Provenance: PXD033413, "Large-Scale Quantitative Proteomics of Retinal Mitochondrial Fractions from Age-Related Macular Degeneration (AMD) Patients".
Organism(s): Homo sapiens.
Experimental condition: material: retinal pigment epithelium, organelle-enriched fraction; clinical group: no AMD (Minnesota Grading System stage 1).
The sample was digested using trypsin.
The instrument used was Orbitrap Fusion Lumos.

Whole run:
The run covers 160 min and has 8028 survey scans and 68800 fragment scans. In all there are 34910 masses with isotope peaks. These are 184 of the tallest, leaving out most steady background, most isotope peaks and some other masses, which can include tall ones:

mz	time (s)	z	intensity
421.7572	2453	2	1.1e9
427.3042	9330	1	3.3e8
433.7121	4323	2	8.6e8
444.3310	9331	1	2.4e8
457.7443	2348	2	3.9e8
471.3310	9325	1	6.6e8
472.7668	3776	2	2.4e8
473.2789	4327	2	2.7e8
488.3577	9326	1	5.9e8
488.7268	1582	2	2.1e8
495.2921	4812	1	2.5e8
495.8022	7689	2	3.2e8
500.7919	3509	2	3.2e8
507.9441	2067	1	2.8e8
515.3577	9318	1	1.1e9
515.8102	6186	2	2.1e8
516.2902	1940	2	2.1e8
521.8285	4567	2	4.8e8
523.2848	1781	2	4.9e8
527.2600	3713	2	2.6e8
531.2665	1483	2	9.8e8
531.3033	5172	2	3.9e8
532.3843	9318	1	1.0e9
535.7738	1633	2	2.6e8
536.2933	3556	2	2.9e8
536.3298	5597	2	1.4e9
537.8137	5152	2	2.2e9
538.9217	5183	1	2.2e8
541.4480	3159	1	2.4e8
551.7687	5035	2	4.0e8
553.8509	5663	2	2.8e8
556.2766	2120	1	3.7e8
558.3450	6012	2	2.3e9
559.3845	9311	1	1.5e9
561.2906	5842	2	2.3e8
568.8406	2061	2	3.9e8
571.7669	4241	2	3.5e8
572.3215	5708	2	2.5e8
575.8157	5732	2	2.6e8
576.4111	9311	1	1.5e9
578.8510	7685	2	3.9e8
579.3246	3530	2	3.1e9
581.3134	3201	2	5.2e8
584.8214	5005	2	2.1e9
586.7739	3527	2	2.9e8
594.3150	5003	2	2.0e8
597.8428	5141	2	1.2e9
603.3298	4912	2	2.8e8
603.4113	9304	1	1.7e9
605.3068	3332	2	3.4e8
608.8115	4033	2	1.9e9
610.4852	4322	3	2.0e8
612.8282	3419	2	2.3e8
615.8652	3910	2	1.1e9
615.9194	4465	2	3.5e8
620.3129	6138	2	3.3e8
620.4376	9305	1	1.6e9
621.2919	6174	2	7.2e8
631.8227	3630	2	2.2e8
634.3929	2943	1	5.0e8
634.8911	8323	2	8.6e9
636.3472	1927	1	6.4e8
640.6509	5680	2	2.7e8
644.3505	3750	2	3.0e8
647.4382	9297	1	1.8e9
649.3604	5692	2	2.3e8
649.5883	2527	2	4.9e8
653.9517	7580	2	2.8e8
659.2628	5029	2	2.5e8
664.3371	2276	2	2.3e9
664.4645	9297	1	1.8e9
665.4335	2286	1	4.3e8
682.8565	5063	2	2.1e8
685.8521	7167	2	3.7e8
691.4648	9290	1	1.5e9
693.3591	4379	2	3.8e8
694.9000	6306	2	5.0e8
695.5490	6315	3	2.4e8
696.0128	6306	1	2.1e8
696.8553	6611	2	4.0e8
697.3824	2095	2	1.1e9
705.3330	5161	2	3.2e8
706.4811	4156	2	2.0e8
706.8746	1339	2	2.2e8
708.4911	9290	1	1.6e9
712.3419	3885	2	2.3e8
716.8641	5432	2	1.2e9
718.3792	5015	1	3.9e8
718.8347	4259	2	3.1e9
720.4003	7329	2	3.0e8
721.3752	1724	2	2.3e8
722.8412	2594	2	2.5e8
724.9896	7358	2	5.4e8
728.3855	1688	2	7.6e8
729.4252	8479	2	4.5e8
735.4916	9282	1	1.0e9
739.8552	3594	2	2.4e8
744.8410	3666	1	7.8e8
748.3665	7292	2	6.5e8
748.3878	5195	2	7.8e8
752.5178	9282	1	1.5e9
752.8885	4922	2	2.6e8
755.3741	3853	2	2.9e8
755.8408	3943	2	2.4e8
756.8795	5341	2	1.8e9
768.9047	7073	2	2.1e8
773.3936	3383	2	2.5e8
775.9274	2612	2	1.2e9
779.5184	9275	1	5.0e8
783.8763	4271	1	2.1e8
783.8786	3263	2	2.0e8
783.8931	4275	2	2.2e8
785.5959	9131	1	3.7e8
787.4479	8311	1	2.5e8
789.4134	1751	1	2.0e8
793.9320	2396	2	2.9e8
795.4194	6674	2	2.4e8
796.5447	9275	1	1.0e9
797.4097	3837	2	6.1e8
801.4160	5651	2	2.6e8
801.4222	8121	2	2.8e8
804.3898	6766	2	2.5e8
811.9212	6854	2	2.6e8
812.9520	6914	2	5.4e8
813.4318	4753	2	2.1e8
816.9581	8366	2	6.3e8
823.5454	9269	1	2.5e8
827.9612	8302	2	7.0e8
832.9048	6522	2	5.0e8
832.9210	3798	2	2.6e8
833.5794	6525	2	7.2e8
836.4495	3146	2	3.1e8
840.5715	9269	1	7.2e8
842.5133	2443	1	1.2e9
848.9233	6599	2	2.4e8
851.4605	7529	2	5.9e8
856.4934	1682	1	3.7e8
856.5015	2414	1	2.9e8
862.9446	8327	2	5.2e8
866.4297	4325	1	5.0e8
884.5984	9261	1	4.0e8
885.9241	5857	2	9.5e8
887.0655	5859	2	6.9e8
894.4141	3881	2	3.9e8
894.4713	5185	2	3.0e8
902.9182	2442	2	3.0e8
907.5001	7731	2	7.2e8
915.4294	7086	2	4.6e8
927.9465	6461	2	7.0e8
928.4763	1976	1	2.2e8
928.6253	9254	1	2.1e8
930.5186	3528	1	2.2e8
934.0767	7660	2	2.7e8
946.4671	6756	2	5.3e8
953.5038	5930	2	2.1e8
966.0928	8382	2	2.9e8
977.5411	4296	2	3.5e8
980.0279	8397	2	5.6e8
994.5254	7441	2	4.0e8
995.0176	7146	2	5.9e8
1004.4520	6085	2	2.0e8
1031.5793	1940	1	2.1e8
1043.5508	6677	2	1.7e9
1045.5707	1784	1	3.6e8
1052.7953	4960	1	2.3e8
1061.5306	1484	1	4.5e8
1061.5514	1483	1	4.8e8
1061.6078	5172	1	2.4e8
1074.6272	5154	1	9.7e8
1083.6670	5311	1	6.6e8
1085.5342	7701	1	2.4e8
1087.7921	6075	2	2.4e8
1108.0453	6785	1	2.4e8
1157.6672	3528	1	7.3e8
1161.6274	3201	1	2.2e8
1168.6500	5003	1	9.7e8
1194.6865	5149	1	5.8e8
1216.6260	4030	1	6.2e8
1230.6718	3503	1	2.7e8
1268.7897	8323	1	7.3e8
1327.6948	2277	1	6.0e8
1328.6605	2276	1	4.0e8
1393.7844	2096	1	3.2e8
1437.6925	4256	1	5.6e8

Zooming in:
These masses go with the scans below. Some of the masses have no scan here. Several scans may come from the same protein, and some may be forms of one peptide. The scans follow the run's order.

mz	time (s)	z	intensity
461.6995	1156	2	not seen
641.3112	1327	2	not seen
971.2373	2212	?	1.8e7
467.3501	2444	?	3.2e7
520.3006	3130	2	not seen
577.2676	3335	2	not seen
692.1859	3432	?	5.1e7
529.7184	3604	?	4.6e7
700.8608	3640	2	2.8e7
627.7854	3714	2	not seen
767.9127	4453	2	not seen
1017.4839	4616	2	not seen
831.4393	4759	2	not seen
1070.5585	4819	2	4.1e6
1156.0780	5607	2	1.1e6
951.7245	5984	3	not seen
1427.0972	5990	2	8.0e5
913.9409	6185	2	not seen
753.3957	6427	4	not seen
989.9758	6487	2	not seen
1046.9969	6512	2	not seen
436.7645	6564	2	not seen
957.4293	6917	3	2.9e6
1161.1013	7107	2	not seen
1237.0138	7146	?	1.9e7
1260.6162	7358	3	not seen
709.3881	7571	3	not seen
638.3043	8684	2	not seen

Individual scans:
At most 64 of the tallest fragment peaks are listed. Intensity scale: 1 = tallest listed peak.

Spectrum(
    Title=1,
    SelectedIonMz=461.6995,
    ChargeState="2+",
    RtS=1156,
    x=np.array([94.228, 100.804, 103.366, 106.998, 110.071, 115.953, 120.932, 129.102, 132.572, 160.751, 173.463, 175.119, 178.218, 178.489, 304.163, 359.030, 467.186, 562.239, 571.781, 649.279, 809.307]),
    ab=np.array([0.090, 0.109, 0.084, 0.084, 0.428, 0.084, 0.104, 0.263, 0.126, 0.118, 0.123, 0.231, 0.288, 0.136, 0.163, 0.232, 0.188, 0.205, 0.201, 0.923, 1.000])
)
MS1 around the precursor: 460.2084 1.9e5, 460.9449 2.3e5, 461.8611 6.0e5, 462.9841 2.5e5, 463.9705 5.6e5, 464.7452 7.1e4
Marked peaks: y1 +R 175.119, y2 +E 304.163, y4 +EE 562.239, y5 +S 649.279, y6 +C(cam) 809.307
Peptide matches: {"IC(cam)SEEER": 0.99}
Protein: MICOS complex subunit MIC19 (CHCHD3, Q9NX63)

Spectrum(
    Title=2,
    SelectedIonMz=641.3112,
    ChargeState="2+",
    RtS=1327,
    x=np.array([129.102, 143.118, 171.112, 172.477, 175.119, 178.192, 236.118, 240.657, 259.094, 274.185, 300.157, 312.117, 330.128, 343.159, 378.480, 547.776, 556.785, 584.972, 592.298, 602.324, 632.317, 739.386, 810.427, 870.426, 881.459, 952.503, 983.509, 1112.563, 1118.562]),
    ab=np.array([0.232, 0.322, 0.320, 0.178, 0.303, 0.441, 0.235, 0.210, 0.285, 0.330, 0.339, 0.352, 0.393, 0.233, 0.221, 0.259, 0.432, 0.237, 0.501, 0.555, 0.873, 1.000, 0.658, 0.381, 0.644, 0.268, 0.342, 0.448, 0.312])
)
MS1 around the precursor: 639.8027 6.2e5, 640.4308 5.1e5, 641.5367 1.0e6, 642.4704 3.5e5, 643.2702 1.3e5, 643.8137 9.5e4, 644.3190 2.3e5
Marked peaks: y1 +R 175.119, y2 +V 274.185, y5 +AQE 602.324, y6 +H 739.386, y7 +A 810.427, y8 +A 881.459, y9 +A 952.503, b2 +EE 259.094, b3 +A 330.128, b3-H2O 312.117, parent-H2O++ 632.317, int EAAA 343.159
Peptide matches: {"EEAAAAHAQEVR": 0.99}
Protein: Rootletin (CROCC, Q5TZA2)

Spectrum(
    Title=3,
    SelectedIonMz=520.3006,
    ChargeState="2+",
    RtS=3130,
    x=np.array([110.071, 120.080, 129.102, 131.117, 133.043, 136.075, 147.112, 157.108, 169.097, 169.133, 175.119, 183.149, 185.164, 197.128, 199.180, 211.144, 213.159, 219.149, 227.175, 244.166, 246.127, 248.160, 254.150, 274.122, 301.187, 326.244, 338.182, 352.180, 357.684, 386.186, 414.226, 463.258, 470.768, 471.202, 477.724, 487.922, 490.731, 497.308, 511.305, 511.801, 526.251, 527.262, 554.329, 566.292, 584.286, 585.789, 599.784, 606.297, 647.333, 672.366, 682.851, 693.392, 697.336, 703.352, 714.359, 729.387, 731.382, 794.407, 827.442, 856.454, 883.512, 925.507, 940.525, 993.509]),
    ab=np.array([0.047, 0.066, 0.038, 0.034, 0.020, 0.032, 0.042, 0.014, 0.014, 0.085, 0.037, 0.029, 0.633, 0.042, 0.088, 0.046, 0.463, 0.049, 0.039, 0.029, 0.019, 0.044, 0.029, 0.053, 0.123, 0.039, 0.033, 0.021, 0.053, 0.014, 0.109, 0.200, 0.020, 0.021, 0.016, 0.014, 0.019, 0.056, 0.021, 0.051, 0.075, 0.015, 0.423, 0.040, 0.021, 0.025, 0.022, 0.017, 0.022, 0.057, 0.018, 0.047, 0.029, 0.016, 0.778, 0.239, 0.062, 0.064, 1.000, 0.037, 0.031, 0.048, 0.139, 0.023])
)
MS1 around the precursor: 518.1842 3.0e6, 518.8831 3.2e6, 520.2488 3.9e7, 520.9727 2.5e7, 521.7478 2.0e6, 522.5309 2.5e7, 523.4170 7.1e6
Marked peaks: y1 +K 147.112, y2 +P 244.166, y3 +G 301.187, y5 +PV 497.308, y6 +G 554.329, y7 +C(cam) 714.359, y7++ 357.684, y8 +L 827.442, y8++ 414.226, y9 +L 940.525, y9++ 470.768, b2 +VL 213.159, b3 +L 326.244, y1-H2O 129.102, y7-NH3 697.336, a2 185.164, int PV-CO 169.133, int PV 197.128, int LL-CO 199.180, int LL 227.175, int LC(cam)-CO 246.127, int GPV 254.150, int LC(cam) 274.122, imm C(cam) 133.043
Peptide matches: {"VLLC(cam)GPVGPK": 0.99}
Protein: ADP-dependent glucokinase (ADPGK, Q9BRR6)

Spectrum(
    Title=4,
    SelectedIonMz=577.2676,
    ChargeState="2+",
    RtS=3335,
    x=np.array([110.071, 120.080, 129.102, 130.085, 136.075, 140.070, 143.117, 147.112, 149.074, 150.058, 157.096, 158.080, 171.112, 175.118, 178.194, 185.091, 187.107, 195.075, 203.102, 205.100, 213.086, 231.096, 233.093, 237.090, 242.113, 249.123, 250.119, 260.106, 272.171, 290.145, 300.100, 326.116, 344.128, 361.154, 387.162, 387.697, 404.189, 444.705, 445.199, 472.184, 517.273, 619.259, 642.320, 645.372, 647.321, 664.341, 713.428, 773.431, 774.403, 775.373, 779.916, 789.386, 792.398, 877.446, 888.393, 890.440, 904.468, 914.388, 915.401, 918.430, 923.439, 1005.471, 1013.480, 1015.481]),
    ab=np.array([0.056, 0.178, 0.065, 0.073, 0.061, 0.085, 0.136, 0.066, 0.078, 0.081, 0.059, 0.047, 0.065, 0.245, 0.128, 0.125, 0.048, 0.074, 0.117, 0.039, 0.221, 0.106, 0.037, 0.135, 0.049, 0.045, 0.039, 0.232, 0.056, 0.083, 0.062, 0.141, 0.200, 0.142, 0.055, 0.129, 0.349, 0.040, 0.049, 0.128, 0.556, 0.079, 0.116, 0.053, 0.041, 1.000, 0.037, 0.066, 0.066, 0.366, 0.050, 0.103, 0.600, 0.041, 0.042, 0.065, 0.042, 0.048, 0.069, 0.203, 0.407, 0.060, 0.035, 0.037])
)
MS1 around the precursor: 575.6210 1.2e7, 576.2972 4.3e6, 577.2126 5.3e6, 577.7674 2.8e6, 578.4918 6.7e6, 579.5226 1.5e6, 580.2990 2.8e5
Marked peaks: y1 +R 175.118, y2 +D 290.145, y3 +N 404.189, y4 +L 517.273, y5 +F 664.341, y6 +Q 792.398, y7 +M 923.439, b2 +ET 231.096, y3-NH3 387.162, y6-NH3 775.373, y6-H2O++ 387.697, b2-H2O 213.086, b3-H2O 344.128, b4-H2O 472.184, b5-H2O 619.259, a2 203.102, int TM-CO 205.100, int TM 233.093, int MQ 260.106, int TMQ 361.154, imm F 120.080
Peptide matches: {"ETMQFLNDR": 0.99}

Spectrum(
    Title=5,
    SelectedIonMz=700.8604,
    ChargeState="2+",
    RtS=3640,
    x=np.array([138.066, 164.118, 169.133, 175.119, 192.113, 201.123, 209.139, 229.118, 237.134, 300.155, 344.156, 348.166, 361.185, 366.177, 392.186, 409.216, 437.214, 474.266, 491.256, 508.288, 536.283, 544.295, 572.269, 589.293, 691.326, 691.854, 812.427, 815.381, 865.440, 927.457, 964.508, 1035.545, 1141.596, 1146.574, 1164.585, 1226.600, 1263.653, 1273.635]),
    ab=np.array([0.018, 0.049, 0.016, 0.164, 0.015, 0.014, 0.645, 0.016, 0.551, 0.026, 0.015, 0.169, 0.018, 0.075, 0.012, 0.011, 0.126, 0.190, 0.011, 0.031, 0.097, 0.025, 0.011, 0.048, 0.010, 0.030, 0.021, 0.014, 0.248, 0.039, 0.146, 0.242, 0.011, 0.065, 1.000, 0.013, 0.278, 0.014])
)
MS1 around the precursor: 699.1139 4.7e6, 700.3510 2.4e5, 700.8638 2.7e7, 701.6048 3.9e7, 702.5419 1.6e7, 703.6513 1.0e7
Marked peaks: y1 +R 175.119, y3 +AD 361.185, y4 +I 474.266, y5 +D 589.293, y7 +YI 865.440, y8 +V 964.508, y9 +A 1035.545, y10 +E 1164.585, y11 +V 1263.653, b2 +HV 237.134, b3 +E 366.177, b4 +A 437.214, b5 +V 536.283, b7 +YI 812.427, b8 +D 927.457, b11 +IAD 1226.600, y3-NH3 344.156, y5-NH3 572.269, y10-H2O 1146.574, b3-H2O 348.166, a2 209.139, a4 409.216, a5 508.288, parent-H2O++ 691.854, int VE-CO 201.123, int VE 229.118, int VEA 300.155
Peptide matches: {"HVEAVYIDIADR": 0.99}
Protein: Phosphatidylinositol transfer protein alpha isoform (PITPNA, Q00169)

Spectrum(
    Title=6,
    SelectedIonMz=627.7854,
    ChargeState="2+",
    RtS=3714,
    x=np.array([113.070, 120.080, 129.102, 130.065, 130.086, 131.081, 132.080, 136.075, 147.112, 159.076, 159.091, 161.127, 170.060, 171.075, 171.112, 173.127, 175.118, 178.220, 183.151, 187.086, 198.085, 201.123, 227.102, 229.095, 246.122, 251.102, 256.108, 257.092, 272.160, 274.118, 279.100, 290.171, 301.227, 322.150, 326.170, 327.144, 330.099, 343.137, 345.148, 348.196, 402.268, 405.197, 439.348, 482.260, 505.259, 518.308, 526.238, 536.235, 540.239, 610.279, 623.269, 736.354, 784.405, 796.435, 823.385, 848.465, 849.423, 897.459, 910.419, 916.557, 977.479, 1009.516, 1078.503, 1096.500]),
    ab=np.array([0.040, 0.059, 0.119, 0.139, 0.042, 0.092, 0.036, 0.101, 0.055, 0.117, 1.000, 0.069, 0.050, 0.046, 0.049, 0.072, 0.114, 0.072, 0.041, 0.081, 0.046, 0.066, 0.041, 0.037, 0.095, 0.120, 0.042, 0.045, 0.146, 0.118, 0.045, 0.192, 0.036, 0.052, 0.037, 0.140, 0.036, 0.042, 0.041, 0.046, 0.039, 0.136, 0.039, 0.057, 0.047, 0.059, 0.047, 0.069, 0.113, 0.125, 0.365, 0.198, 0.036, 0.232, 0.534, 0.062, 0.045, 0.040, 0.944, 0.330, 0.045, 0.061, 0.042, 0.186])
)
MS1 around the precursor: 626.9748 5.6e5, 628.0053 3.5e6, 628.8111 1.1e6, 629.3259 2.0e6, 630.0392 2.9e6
Marked peaks: y1 +K 147.112, y2 +E(me) 290.171, y3 +D 405.197, y4 +M 536.235, y5 +S 623.269, y6 +L 736.354, y7 +S 823.385, y8 +S 910.419, y9 +W 1096.500, b2 +AS 159.076, y1-H2O 129.102, y1-NH3 130.086, y2-H2O 272.160, y9-NH3++ 540.239, b3-H2O 327.144, a2 131.081, int SL-CO 173.127, int SL 201.123, int SW-CO 246.122, int SW-H2O 256.108, int SW 274.118, imm W 159.091
Peptide matches: {"ASWSSLSMDE(me)K": 0.90}
Protein: Cytochrome c oxidase subunit 4 isoform 1, mitochondrial (COX4I1, P13073)

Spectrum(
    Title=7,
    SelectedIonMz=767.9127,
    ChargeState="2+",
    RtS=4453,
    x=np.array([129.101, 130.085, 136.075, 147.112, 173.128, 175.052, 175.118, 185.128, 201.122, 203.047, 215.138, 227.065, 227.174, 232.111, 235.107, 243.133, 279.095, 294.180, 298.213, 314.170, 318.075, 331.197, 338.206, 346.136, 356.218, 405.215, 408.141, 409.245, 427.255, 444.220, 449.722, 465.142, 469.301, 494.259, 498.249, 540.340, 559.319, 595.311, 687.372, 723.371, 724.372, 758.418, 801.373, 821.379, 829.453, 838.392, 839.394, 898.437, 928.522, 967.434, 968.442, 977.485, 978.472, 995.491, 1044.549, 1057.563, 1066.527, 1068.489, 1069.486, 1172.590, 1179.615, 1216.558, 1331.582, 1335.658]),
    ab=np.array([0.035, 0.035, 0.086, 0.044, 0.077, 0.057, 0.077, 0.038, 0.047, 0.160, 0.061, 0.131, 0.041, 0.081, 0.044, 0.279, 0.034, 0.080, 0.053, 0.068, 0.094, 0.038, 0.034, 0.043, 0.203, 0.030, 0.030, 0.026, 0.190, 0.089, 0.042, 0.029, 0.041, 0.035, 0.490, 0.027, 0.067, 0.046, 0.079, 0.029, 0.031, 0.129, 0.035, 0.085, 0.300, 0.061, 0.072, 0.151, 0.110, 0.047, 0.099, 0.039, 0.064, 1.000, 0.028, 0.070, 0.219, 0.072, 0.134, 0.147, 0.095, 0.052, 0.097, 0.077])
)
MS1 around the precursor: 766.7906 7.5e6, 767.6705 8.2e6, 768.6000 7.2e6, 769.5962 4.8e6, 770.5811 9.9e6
Marked peaks: y1 +R 175.118, y4 +PGD 444.220, y9 898.437, y9++ 449.722, y10 +P 995.491, y10++ 498.249, y11 +A 1066.527, y12 +L 1179.615, b2 +IE 243.133, b3 +I 356.218, b4 +L 469.301, b5 +A 540.340, y10-H2O 977.485, y10-NH3 978.472, b3-H2O 338.206, a2 215.138, int LA 185.128, int IL 227.174, int ILA 298.213, int EILA 427.255
Peptide matches: {"IEILAPPNGSVPGDR": 0.99}
Protein: Aminoacyl tRNA synthase complex-interacting multifunctional protein 1 (AIMP1, Q12904)

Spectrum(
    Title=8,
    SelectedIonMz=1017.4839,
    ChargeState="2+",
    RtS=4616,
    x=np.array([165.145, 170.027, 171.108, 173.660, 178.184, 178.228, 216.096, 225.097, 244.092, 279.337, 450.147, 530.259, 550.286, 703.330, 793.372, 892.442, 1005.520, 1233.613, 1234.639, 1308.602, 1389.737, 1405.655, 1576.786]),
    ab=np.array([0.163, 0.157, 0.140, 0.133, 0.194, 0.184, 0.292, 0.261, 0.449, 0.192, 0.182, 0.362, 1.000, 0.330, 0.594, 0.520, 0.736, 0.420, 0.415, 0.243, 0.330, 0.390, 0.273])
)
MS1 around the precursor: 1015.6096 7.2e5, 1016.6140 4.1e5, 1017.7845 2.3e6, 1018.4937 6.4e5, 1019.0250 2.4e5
Marked peaks: y4 550.286, y6 +NE 793.372, y7 +V 892.442, y8 +L 1005.520, y10 +EV 1233.613, y12 +GV 1389.737, b2 +NE 244.092, a2 216.096
Peptide matches: {"NETGGGEGVEVLVNEPYE(me)K": 0.35}
Protein: Phosphatidylinositol transfer protein alpha isoform (PITPNA, Q00169), if the peptide is right

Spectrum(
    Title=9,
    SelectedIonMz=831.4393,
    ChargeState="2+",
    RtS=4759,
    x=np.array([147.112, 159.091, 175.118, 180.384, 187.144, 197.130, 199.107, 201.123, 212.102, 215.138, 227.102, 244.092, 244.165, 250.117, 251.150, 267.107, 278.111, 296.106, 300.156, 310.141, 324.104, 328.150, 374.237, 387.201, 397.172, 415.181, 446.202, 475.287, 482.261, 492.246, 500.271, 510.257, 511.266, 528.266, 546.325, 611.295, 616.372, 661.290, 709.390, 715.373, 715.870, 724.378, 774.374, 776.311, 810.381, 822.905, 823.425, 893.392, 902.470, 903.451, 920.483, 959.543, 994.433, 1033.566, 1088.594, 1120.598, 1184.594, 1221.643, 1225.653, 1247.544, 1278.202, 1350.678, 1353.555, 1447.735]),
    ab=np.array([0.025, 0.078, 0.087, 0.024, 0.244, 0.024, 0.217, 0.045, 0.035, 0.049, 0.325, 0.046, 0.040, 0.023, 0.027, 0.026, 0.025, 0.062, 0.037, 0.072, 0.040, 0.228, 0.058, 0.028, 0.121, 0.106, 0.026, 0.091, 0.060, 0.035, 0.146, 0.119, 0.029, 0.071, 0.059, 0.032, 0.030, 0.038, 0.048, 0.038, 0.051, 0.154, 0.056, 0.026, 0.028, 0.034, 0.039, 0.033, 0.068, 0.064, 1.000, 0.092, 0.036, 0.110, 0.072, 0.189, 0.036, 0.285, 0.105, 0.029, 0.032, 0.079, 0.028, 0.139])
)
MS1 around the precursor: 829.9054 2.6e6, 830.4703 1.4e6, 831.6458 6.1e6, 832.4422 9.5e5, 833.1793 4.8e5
Marked peaks: y1 +K 147.112, y3 +NL 374.237, y4 +T 475.287, y5 +A 546.325, y6 +Y 709.390, y7 +N 823.425, y8 +P 920.483, y9 +L 1033.566, y10 +S 1120.598, y11 +T 1221.643, y12 +E 1350.678, y13 +P 1447.735, y13++ 724.378, b2 +TL 215.138, y8-H2O 902.470, y8-NH3 903.451, y13-H2O++ 715.373, y13-NH3++ 715.870, b2-H2O 197.130, b6-H2O 611.295, a2 187.144, int PE-CO 199.107, int SL 201.123, int PN 212.102, int PE 227.102, int NY-CO 250.117, int NY 278.111, int PET-H2O 310.141, int PET 328.150, int PETS 415.181, int PNYA 446.202, int PETSL 528.266, int PNYATN 661.290
Peptide matches: {"TLPETSLPNYATNLK": 0.99}
Protein: Hyccin (HYCC1, Q9BYI3)

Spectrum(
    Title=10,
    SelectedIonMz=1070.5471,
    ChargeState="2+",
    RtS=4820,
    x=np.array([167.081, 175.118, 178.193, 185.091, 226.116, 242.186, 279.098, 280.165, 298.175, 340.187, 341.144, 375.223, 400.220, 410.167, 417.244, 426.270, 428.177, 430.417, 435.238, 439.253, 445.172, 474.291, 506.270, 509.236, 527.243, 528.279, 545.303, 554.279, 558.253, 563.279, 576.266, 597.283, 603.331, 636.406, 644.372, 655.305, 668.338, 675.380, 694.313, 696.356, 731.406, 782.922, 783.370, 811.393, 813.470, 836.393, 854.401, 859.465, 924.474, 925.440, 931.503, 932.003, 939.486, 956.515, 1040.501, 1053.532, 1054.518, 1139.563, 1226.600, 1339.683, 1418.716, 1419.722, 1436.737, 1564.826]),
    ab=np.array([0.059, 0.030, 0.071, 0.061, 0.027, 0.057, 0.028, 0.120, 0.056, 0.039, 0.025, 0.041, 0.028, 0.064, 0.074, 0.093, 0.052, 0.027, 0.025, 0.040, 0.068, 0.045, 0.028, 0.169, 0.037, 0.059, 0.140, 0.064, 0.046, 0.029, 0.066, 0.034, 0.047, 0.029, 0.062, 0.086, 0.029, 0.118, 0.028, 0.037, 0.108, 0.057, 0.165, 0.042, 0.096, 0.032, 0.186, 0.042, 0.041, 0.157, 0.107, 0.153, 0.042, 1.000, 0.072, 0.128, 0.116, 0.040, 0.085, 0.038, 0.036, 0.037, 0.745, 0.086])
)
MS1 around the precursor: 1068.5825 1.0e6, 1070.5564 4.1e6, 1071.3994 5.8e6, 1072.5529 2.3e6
Marked peaks: y1 +R 175.118, y6 675.380, y9 +SYD 1040.501, y10 +V 1139.563, y11 +S 1226.600, y12 +L 1339.683, y13 +P 1436.737, y14 +K 1564.826, y14++ 782.922, y17++ +PSL 931.503, b2 +YD 279.098, b5 +PSL 576.266, y13-H2O 1418.716, y13-NH3 1419.722, b4-H2O 445.172, b5-H2O 558.253, int PSL-H2O 280.165, int PSL 298.175, int PSLK 426.270, int PSLKPL 636.406, y17++ 13C 932.003
Peptide matches: {"YDPSLKPLSVSYDQATSLR": 0.99}
Protein: Carbonic anhydrase 2 (CA2, P00918)

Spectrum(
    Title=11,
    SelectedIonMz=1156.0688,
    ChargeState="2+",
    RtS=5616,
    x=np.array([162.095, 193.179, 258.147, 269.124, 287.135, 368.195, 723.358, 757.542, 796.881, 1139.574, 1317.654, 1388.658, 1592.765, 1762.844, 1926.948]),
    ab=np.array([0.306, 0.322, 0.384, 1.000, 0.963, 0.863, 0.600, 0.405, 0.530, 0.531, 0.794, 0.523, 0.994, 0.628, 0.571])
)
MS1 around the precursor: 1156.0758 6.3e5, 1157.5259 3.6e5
Marked peaks: y6 723.358, y11 1317.654, y12 +A 1388.658, y14 +GF 1592.765, y14++ 796.881, y16 +GL 1762.844, b3 +ANT 287.135, y2-H2O 258.147, b3-H2O 269.124, b4-H2O 368.195
Peptide matches: {"ANTVYGLGFASEQHLTQFAEK": 0.90}
Protein: Homer protein homolog 3 (HOMER3, Q9NSC5)

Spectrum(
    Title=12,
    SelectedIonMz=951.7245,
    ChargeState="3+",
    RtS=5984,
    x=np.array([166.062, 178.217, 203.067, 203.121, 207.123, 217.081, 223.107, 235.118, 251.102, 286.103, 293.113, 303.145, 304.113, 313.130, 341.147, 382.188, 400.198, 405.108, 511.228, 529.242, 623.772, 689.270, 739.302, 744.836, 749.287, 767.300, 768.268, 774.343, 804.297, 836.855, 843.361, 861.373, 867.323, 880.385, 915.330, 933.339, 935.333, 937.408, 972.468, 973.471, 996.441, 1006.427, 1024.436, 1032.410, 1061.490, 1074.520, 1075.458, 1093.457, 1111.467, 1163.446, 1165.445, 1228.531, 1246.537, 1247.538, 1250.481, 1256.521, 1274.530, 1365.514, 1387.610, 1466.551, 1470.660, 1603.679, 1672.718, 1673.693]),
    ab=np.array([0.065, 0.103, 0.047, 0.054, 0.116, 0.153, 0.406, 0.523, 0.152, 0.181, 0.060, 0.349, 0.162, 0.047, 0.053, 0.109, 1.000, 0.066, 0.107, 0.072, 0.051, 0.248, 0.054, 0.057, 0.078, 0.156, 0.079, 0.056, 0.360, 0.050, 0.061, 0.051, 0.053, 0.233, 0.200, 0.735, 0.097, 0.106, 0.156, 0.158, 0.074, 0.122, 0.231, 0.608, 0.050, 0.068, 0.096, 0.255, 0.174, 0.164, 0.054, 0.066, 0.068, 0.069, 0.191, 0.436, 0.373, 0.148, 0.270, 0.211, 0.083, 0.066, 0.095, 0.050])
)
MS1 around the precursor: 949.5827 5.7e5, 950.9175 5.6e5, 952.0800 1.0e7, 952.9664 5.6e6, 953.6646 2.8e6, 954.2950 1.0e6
Marked peaks: y2 +HF 303.145, y3 +P 400.198, y4 +E 529.242, y5 +C(cam) 689.270, y6 +D 804.297, y7 +E 933.339, y8 +V 1032.410, y9 +M 1163.446, y10 +S 1250.481, y11 +D 1365.514, y12 +T 1466.551, b2 +SY 251.102, b6 767.300, b7 +L 880.385, b8 +G 937.408, b9 +S 1024.436, b10 +S 1111.467, b11 +Y 1274.530, b12 +I 1387.610, b13++ +T 744.836, b14 +D 1603.679, y3-H2O 382.188, y4-H2O 511.228, y7-H2O 915.330, b6-H2O 749.287, b9-H2O 1006.427, b10-H2O 1093.457, b11-H2O 1256.521, b13-H2O 1470.660, b15-H2O 1672.718, b15-H2O++ 836.855, a2 223.107, a6 739.302, a9 996.441, a11 1246.537, int DS 203.067, int PH-CO 207.123, int ES 217.081, int PH 235.118, int TDS-H2O 286.103, int YE 293.113, int TDS 304.113, int EDC(cam) 405.108, a11 13C 1247.538
Peptide matches: {"SYYESHLGSSYITDSMVEDC(cam)EPHF": 0.99}
Protein: Glycerophosphodiester phosphodiesterase 1 (GDE1, Q9NZC3)

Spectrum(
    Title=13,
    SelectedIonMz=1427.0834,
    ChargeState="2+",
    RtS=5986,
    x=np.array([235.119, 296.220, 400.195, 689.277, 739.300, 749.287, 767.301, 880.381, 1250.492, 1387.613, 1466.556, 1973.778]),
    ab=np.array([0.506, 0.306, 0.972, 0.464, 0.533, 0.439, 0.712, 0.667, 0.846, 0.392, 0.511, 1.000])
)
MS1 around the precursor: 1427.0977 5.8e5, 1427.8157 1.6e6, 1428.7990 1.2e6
The same neutral mass as scan 12, in a different charge state and at about the same time. Recurring here: scan 12's b6, b7, b12, y3, y5, y10 and y12.
Marked peaks: y3 +PHF 400.195, y5 +C(cam)E 689.277, y10 1250.492, y12 +TD 1466.556, y17 1973.778, b6 767.301, b7 +L 880.381, b12 1387.613, b6-H2O 749.287, a6 739.300, int PH 235.119
Peptide matches: {"SYYESHLGSSYITDSMVEDC(cam)EPHF": 0.90}
Protein: Glycerophosphodiester phosphodiesterase 1 (GDE1, Q9NZC3)

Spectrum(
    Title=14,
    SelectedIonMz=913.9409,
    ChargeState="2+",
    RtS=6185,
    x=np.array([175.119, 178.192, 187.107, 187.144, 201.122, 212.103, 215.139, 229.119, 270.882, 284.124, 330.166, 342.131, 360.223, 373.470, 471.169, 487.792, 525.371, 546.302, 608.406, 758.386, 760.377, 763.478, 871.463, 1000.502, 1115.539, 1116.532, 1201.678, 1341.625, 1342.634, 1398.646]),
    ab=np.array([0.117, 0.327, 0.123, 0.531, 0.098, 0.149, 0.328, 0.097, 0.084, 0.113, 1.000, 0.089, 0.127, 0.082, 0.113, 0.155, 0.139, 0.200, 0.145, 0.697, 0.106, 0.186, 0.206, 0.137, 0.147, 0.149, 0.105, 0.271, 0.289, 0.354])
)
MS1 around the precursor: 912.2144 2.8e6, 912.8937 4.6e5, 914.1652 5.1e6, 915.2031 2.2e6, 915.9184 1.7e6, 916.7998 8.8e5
Marked peaks: y4 360.223, y5 +W 546.302, y7 +PD 758.386, y8 +L 871.463, y9 +E 1000.502, y10 +D 1115.539, y12 +PE 1341.625, y13 +G 1398.646, b2 +TL 215.139, b3 +D 330.166, y2-NH3 201.122, a2 187.144, int LD 229.119, int GPE 284.124, int PED 342.131, int PEDE 471.169, y10 13C 1116.532, y12 13C 1342.634
Peptide matches: {"TLDVGPEDELPDWAAAK": 0.99}
Protein: Phosphorylase b kinase gamma catalytic chain, liver/testis isoform (PHKG2, P15735)

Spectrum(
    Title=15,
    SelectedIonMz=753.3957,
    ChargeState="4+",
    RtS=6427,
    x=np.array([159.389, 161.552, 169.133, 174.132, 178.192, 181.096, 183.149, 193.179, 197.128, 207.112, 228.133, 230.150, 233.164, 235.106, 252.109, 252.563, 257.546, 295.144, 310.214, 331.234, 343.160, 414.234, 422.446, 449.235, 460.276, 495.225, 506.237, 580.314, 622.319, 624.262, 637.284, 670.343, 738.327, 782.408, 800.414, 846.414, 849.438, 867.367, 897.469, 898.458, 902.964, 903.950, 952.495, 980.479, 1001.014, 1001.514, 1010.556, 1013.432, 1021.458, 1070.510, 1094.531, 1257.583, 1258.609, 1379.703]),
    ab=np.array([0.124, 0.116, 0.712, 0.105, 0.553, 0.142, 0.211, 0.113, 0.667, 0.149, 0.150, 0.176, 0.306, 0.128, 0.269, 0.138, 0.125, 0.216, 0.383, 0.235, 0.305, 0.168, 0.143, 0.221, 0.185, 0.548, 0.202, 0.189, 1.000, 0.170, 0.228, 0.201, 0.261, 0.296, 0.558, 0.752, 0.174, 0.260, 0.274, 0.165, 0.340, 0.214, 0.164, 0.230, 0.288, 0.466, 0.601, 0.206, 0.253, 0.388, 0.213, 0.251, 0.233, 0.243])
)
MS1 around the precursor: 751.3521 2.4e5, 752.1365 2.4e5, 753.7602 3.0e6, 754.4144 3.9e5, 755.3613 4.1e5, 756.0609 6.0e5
Marked peaks: y5 622.319, y8 +GGI 849.438, y9 +M 980.479, y10 +N 1094.531, y11 +Y 1257.583, y15++ 846.414, y16++ +L 902.964, y17++ +V 952.495, y18++ +P 1001.014, b3 +AGV 228.133, b4 +D 343.160, b8 800.414, b9 +P 897.469, b9++ 449.235, b10 +I 1010.556, b8-H2O 782.408, int IPV 310.214, y18++ 13C 1001.514
Peptide matches: {"AGVDVTKEPIPVLPTVHYNMGGIPTNYK": 0.90}
Protein: Succinate dehydrogenase [ubiquinone] flavoprotein subunit, mitochondrial (SDHA, P31040)

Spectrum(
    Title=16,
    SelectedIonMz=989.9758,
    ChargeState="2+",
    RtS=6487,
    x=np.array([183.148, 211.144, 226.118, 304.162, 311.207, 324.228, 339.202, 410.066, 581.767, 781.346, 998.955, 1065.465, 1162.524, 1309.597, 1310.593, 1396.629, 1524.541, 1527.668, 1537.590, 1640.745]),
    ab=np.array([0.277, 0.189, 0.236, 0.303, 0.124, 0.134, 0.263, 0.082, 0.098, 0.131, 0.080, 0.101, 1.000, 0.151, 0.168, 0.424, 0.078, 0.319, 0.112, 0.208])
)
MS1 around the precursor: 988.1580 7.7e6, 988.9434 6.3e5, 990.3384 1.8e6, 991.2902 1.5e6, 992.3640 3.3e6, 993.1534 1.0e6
Marked peaks: y2 +ER 304.162, y6 781.346, y8 +HF 1065.465, y9 +P 1162.524, y9++ 581.767, y10 +F 1309.597, y11 +S 1396.629, y12 +M 1527.668, y13 +I 1640.745, b3 +GAP 226.118, b4 +I 339.202, a4 311.207, int PI-CO 183.148, int PI 211.144, int PII 324.228, y10 13C 1310.593
Peptide matches: {"GAPIIMSFPHFYQADER": 0.99}
Protein: Lysosome membrane protein 2 (SCARB2, Q14108)

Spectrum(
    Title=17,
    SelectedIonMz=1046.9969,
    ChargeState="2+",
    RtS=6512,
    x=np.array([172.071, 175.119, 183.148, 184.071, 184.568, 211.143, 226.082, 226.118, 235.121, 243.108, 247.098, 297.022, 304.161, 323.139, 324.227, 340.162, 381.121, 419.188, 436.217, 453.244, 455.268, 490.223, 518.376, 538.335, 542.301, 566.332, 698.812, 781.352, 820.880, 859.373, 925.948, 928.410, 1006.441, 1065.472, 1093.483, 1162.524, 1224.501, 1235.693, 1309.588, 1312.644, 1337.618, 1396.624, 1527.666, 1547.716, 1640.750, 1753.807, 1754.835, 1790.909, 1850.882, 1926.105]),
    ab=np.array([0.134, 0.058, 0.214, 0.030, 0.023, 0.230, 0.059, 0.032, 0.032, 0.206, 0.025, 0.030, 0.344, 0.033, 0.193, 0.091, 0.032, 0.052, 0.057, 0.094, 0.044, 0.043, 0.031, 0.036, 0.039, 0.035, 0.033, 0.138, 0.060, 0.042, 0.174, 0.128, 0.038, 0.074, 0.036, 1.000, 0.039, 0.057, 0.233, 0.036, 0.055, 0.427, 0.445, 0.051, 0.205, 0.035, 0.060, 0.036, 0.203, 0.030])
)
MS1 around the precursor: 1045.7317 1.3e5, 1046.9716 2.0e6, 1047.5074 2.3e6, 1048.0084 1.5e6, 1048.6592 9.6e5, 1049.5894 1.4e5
Relative to scan 16, the neutral mass is about 114.04 Da heavier. Shared peaks include that scan's y2, y6, y8, y9, y10, y11, y12 and y13. Shifted by that mass: that scan's b3 to 340.162 (b4 here), b4 to 453.244 (b5 here).
Marked peaks: y1 +R 175.119, y2 +E 304.161, y3 +D 419.188, y4 +A 490.223, y6 +YQ 781.352, y7 +F 928.410, y8 +H 1065.472, y9 +P 1162.524, y10 +F 1309.588, y11 +S 1396.624, y11++ 698.812, y12 +M 1527.666, y13 +I 1640.750, y13++ 820.880, y14 +I 1753.807, y15 +P 1850.882, y15++ 925.948, b2 +NG 172.071, b3 +A 243.108, b4 +P 340.162, b5 +I 453.244, b6 +I 566.332, b12 1312.644, b3-NH3 226.082, b4-NH3 323.139, b5-NH3 436.217, a6 538.335, int PI-CO 183.148, int PI 211.143, int GAP 226.118, int PH 235.121, int PII 324.227, int PIIM 455.268, int PIIMS 542.301
Peptide matches: {"NGAPIIMSFPHFYQADER": 0.99}
Protein: Lysosome membrane protein 2 (SCARB2, Q14108)

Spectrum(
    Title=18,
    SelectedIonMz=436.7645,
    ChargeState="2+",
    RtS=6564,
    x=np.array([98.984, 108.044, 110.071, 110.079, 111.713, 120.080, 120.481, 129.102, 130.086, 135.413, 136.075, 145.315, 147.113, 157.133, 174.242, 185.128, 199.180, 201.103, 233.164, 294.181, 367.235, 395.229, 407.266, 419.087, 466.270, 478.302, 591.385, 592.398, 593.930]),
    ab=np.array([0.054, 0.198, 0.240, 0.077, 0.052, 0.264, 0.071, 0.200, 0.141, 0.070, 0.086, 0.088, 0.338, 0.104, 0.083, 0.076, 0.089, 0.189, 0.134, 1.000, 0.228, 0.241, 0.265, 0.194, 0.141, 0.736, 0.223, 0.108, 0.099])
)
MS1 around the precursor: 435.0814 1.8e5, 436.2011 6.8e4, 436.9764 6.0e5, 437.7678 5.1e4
Marked peaks: nothing assigned
Peptide matches: not identified

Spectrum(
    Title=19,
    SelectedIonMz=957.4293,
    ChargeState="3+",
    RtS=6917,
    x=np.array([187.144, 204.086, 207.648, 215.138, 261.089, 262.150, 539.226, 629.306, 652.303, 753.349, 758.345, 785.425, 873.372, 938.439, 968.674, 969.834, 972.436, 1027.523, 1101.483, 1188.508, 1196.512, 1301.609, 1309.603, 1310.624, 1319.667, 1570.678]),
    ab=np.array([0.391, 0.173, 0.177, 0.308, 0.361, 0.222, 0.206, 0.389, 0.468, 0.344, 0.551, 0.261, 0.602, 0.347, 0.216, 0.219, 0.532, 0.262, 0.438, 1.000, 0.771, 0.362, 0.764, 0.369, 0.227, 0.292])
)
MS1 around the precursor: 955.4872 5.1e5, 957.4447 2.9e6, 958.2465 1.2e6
Marked peaks: y2 +SR 262.150, y5 +GFY 629.306, y6 +E 758.345, y7 +D 873.372, y8 +V 972.436, y9 +E 1101.483, y10 +S 1188.508, y11 +I 1301.609, b5 539.226, b6 +L 652.303, b7 +T 753.349, b9 +GQ 938.439, b11 +EE 1196.512, b12 +L 1309.603, int LT-CO 187.144, int LT 215.138, int ME 261.089
Peptide matches: {"HGNTELTGQEELMEISEVDEGFYSR": 0.99}
Protein: Hyccin (HYCC1, Q9BYI3)

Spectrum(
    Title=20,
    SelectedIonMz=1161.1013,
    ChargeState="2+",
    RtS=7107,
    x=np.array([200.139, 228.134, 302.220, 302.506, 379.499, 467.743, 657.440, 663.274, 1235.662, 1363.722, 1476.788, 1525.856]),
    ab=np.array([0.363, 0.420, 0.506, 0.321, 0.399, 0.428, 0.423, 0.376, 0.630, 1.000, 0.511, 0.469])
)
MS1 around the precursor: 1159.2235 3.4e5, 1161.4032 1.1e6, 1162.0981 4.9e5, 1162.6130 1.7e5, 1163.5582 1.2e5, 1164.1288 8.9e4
Marked peaks: y2 +LR(me) 302.220, y5 +IIE 657.440, y10 1235.662, y11 +Q 1363.722, y12 +L 1476.788, b2 +QV 228.134, a2 200.139
Peptide matches: {"QVVSSSEQLQSYQAEIIELR(me)": 0.30, "QVVSSSEQLQSYQAEIIE(me)LR": 0.05}
Protein: Keratin, type I cuticular Ha1 (KRT31, Q15323) (or a close relative), a common contaminant, if the peptide is right

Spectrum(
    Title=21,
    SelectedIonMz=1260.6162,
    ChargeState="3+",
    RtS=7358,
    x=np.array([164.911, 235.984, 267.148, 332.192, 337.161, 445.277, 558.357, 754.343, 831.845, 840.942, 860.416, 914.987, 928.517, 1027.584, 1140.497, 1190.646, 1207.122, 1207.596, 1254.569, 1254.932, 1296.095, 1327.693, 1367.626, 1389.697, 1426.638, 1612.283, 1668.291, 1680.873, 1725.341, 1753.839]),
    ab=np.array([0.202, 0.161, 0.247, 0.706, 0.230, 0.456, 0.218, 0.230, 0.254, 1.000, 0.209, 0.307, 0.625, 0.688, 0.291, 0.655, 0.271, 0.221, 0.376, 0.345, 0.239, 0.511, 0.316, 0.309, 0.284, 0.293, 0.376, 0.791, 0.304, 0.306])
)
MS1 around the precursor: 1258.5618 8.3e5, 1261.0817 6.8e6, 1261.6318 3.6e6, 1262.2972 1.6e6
Marked peaks: y3 +GQK 332.192, y4 +I 445.277, y5 +L 558.357, y10 928.517, y11 +V 1027.584, y12 +Y 1190.646, y13 +H 1327.693, y17 1680.873, y17++ 840.942, y24++ 1207.122, y27++ +HDI 1389.697, b6 754.343, b11 1367.626, b31++ 1668.291, b15-NH3++ 860.416, a2 267.148, parent-NH3+++ 1254.932, int AQH 337.161
Peptide matches: {"FFSDKETFHDIAQVASEFPGAQHYVGGNAALIGQK": 0.90}
Protein: ADP-dependent glucokinase (ADPGK, Q9BRR6)

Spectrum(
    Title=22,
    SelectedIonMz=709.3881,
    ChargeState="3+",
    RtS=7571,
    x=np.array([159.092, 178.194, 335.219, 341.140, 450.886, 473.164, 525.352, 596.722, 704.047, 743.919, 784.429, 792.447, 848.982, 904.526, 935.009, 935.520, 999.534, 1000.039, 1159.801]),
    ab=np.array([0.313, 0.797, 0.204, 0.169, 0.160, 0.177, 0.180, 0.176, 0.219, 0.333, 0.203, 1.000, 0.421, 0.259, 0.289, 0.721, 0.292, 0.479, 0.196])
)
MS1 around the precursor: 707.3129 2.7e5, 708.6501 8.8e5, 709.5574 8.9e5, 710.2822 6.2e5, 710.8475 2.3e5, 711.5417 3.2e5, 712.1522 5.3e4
Marked peaks: y7 904.526, y11++ 743.919, y12++ +P 792.447, y13++ +L 848.982, y15++ +GD 935.009, y16++ +E 999.534, imm W 159.092, y16++ 13C 1000.039
Peptide matches: {"KEGDLPPLWWYIVTRPR": 0.90}
Protein: NADH dehydrogenase [ubiquinone] 1 beta subcomplex subunit 9 (NDUFB9, Q9Y6M9)

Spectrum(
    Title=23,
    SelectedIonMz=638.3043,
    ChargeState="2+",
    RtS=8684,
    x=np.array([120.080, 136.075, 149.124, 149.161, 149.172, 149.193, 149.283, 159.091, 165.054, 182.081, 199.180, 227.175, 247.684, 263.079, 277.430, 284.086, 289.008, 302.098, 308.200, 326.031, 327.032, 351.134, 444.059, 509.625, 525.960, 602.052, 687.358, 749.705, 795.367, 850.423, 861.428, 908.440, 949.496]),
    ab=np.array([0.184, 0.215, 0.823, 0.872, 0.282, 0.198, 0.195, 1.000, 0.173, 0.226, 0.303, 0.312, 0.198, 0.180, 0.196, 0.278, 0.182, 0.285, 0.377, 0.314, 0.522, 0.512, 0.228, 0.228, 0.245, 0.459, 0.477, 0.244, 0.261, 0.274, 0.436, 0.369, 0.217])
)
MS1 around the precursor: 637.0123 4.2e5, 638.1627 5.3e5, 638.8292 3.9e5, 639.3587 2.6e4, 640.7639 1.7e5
Marked peaks: y1 +Y 182.081, y6 861.428, b3 +EGD 302.098, b8 908.440, b3-H2O 284.086, int LPP 308.200, imm Y 136.075, imm W 159.091
Peptide matches: {"EGDLPPLWWY": 0.75}
Protein: NADH dehydrogenase [ubiquinone] 1 beta subcomplex subunit 9 (NDUFB9, Q9Y6M9), if the peptide is right

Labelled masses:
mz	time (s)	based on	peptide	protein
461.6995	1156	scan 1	IC(cam)SEEER	CHCHD3
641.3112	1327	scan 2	EEAAAAHAQEVR	CROCC
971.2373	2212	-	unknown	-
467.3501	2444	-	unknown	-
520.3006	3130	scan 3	VLLC(cam)GPVGPK	ADPGK
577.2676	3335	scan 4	ETMQFLNDR	-
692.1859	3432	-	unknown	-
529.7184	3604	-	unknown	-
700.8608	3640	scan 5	HVEAVYIDIADR	PITPNA
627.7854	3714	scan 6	ASWSSLSMDE(me)K	COX4I1
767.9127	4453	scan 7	IEILAPPNGSVPGDR	AIMP1
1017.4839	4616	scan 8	NETGGGEGVEVLVNEPYE(me)K (only a guess)	PITPNA, if the peptide is right
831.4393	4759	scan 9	TLPETSLPNYATNLK	HYCC1
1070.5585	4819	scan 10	YDPSLKPLSVSYDQATSLR	CA2
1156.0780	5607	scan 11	ANTVYGLGFASEQHLTQFAEK	HOMER3
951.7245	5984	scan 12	SYYESHLGSSYITDSMVEDC(cam)EPHF	GDE1
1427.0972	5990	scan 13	SYYESHLGSSYITDSMVEDC(cam)EPHF	GDE1
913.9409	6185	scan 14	TLDVGPEDELPDWAAAK	PHKG2
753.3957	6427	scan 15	AGVDVTKEPIPVLPTVHYNMGGIPTNYK	SDHA
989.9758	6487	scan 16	GAPIIMSFPHFYQADER	SCARB2
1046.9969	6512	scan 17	NGAPIIMSFPHFYQADER	SCARB2
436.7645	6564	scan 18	unknown	-
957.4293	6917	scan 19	HGNTELTGQEELMEISEVDEGFYSR	HYCC1
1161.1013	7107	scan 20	QVVSSSEQLQSYQAEIIELR(me) (only a guess)	KRT31 (or a close relative), a contaminant, if the peptide is right
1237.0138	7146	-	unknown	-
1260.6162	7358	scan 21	FFSDKETFHDIAQVASEFPGAQHYVGGNAALIGQK	ADPGK
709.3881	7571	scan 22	KEGDLPPLWWYIVTRPR	NDUFB9
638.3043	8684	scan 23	EGDLPPLWWY (uncertain)	NDUFB9, if the peptide is right

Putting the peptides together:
- Scans 3 and 21: 2 peptides of ADP-dependent glucokinase (ADPGK, Q9BRR6). These scans cover residues 132-166 and 175-184 of its 497 residues.
- Scans 9 and 19: 2 peptides of Hyccin (HYCC1, Q9BYI3). These scans cover residues 18-32 and 330-354 of its 521 residues.
- Scans 16 and 17: 2 peptides of Lysosome membrane protein 2 (SCARB2, Q14108). These scans cover residues 331-348 of its 478 residues.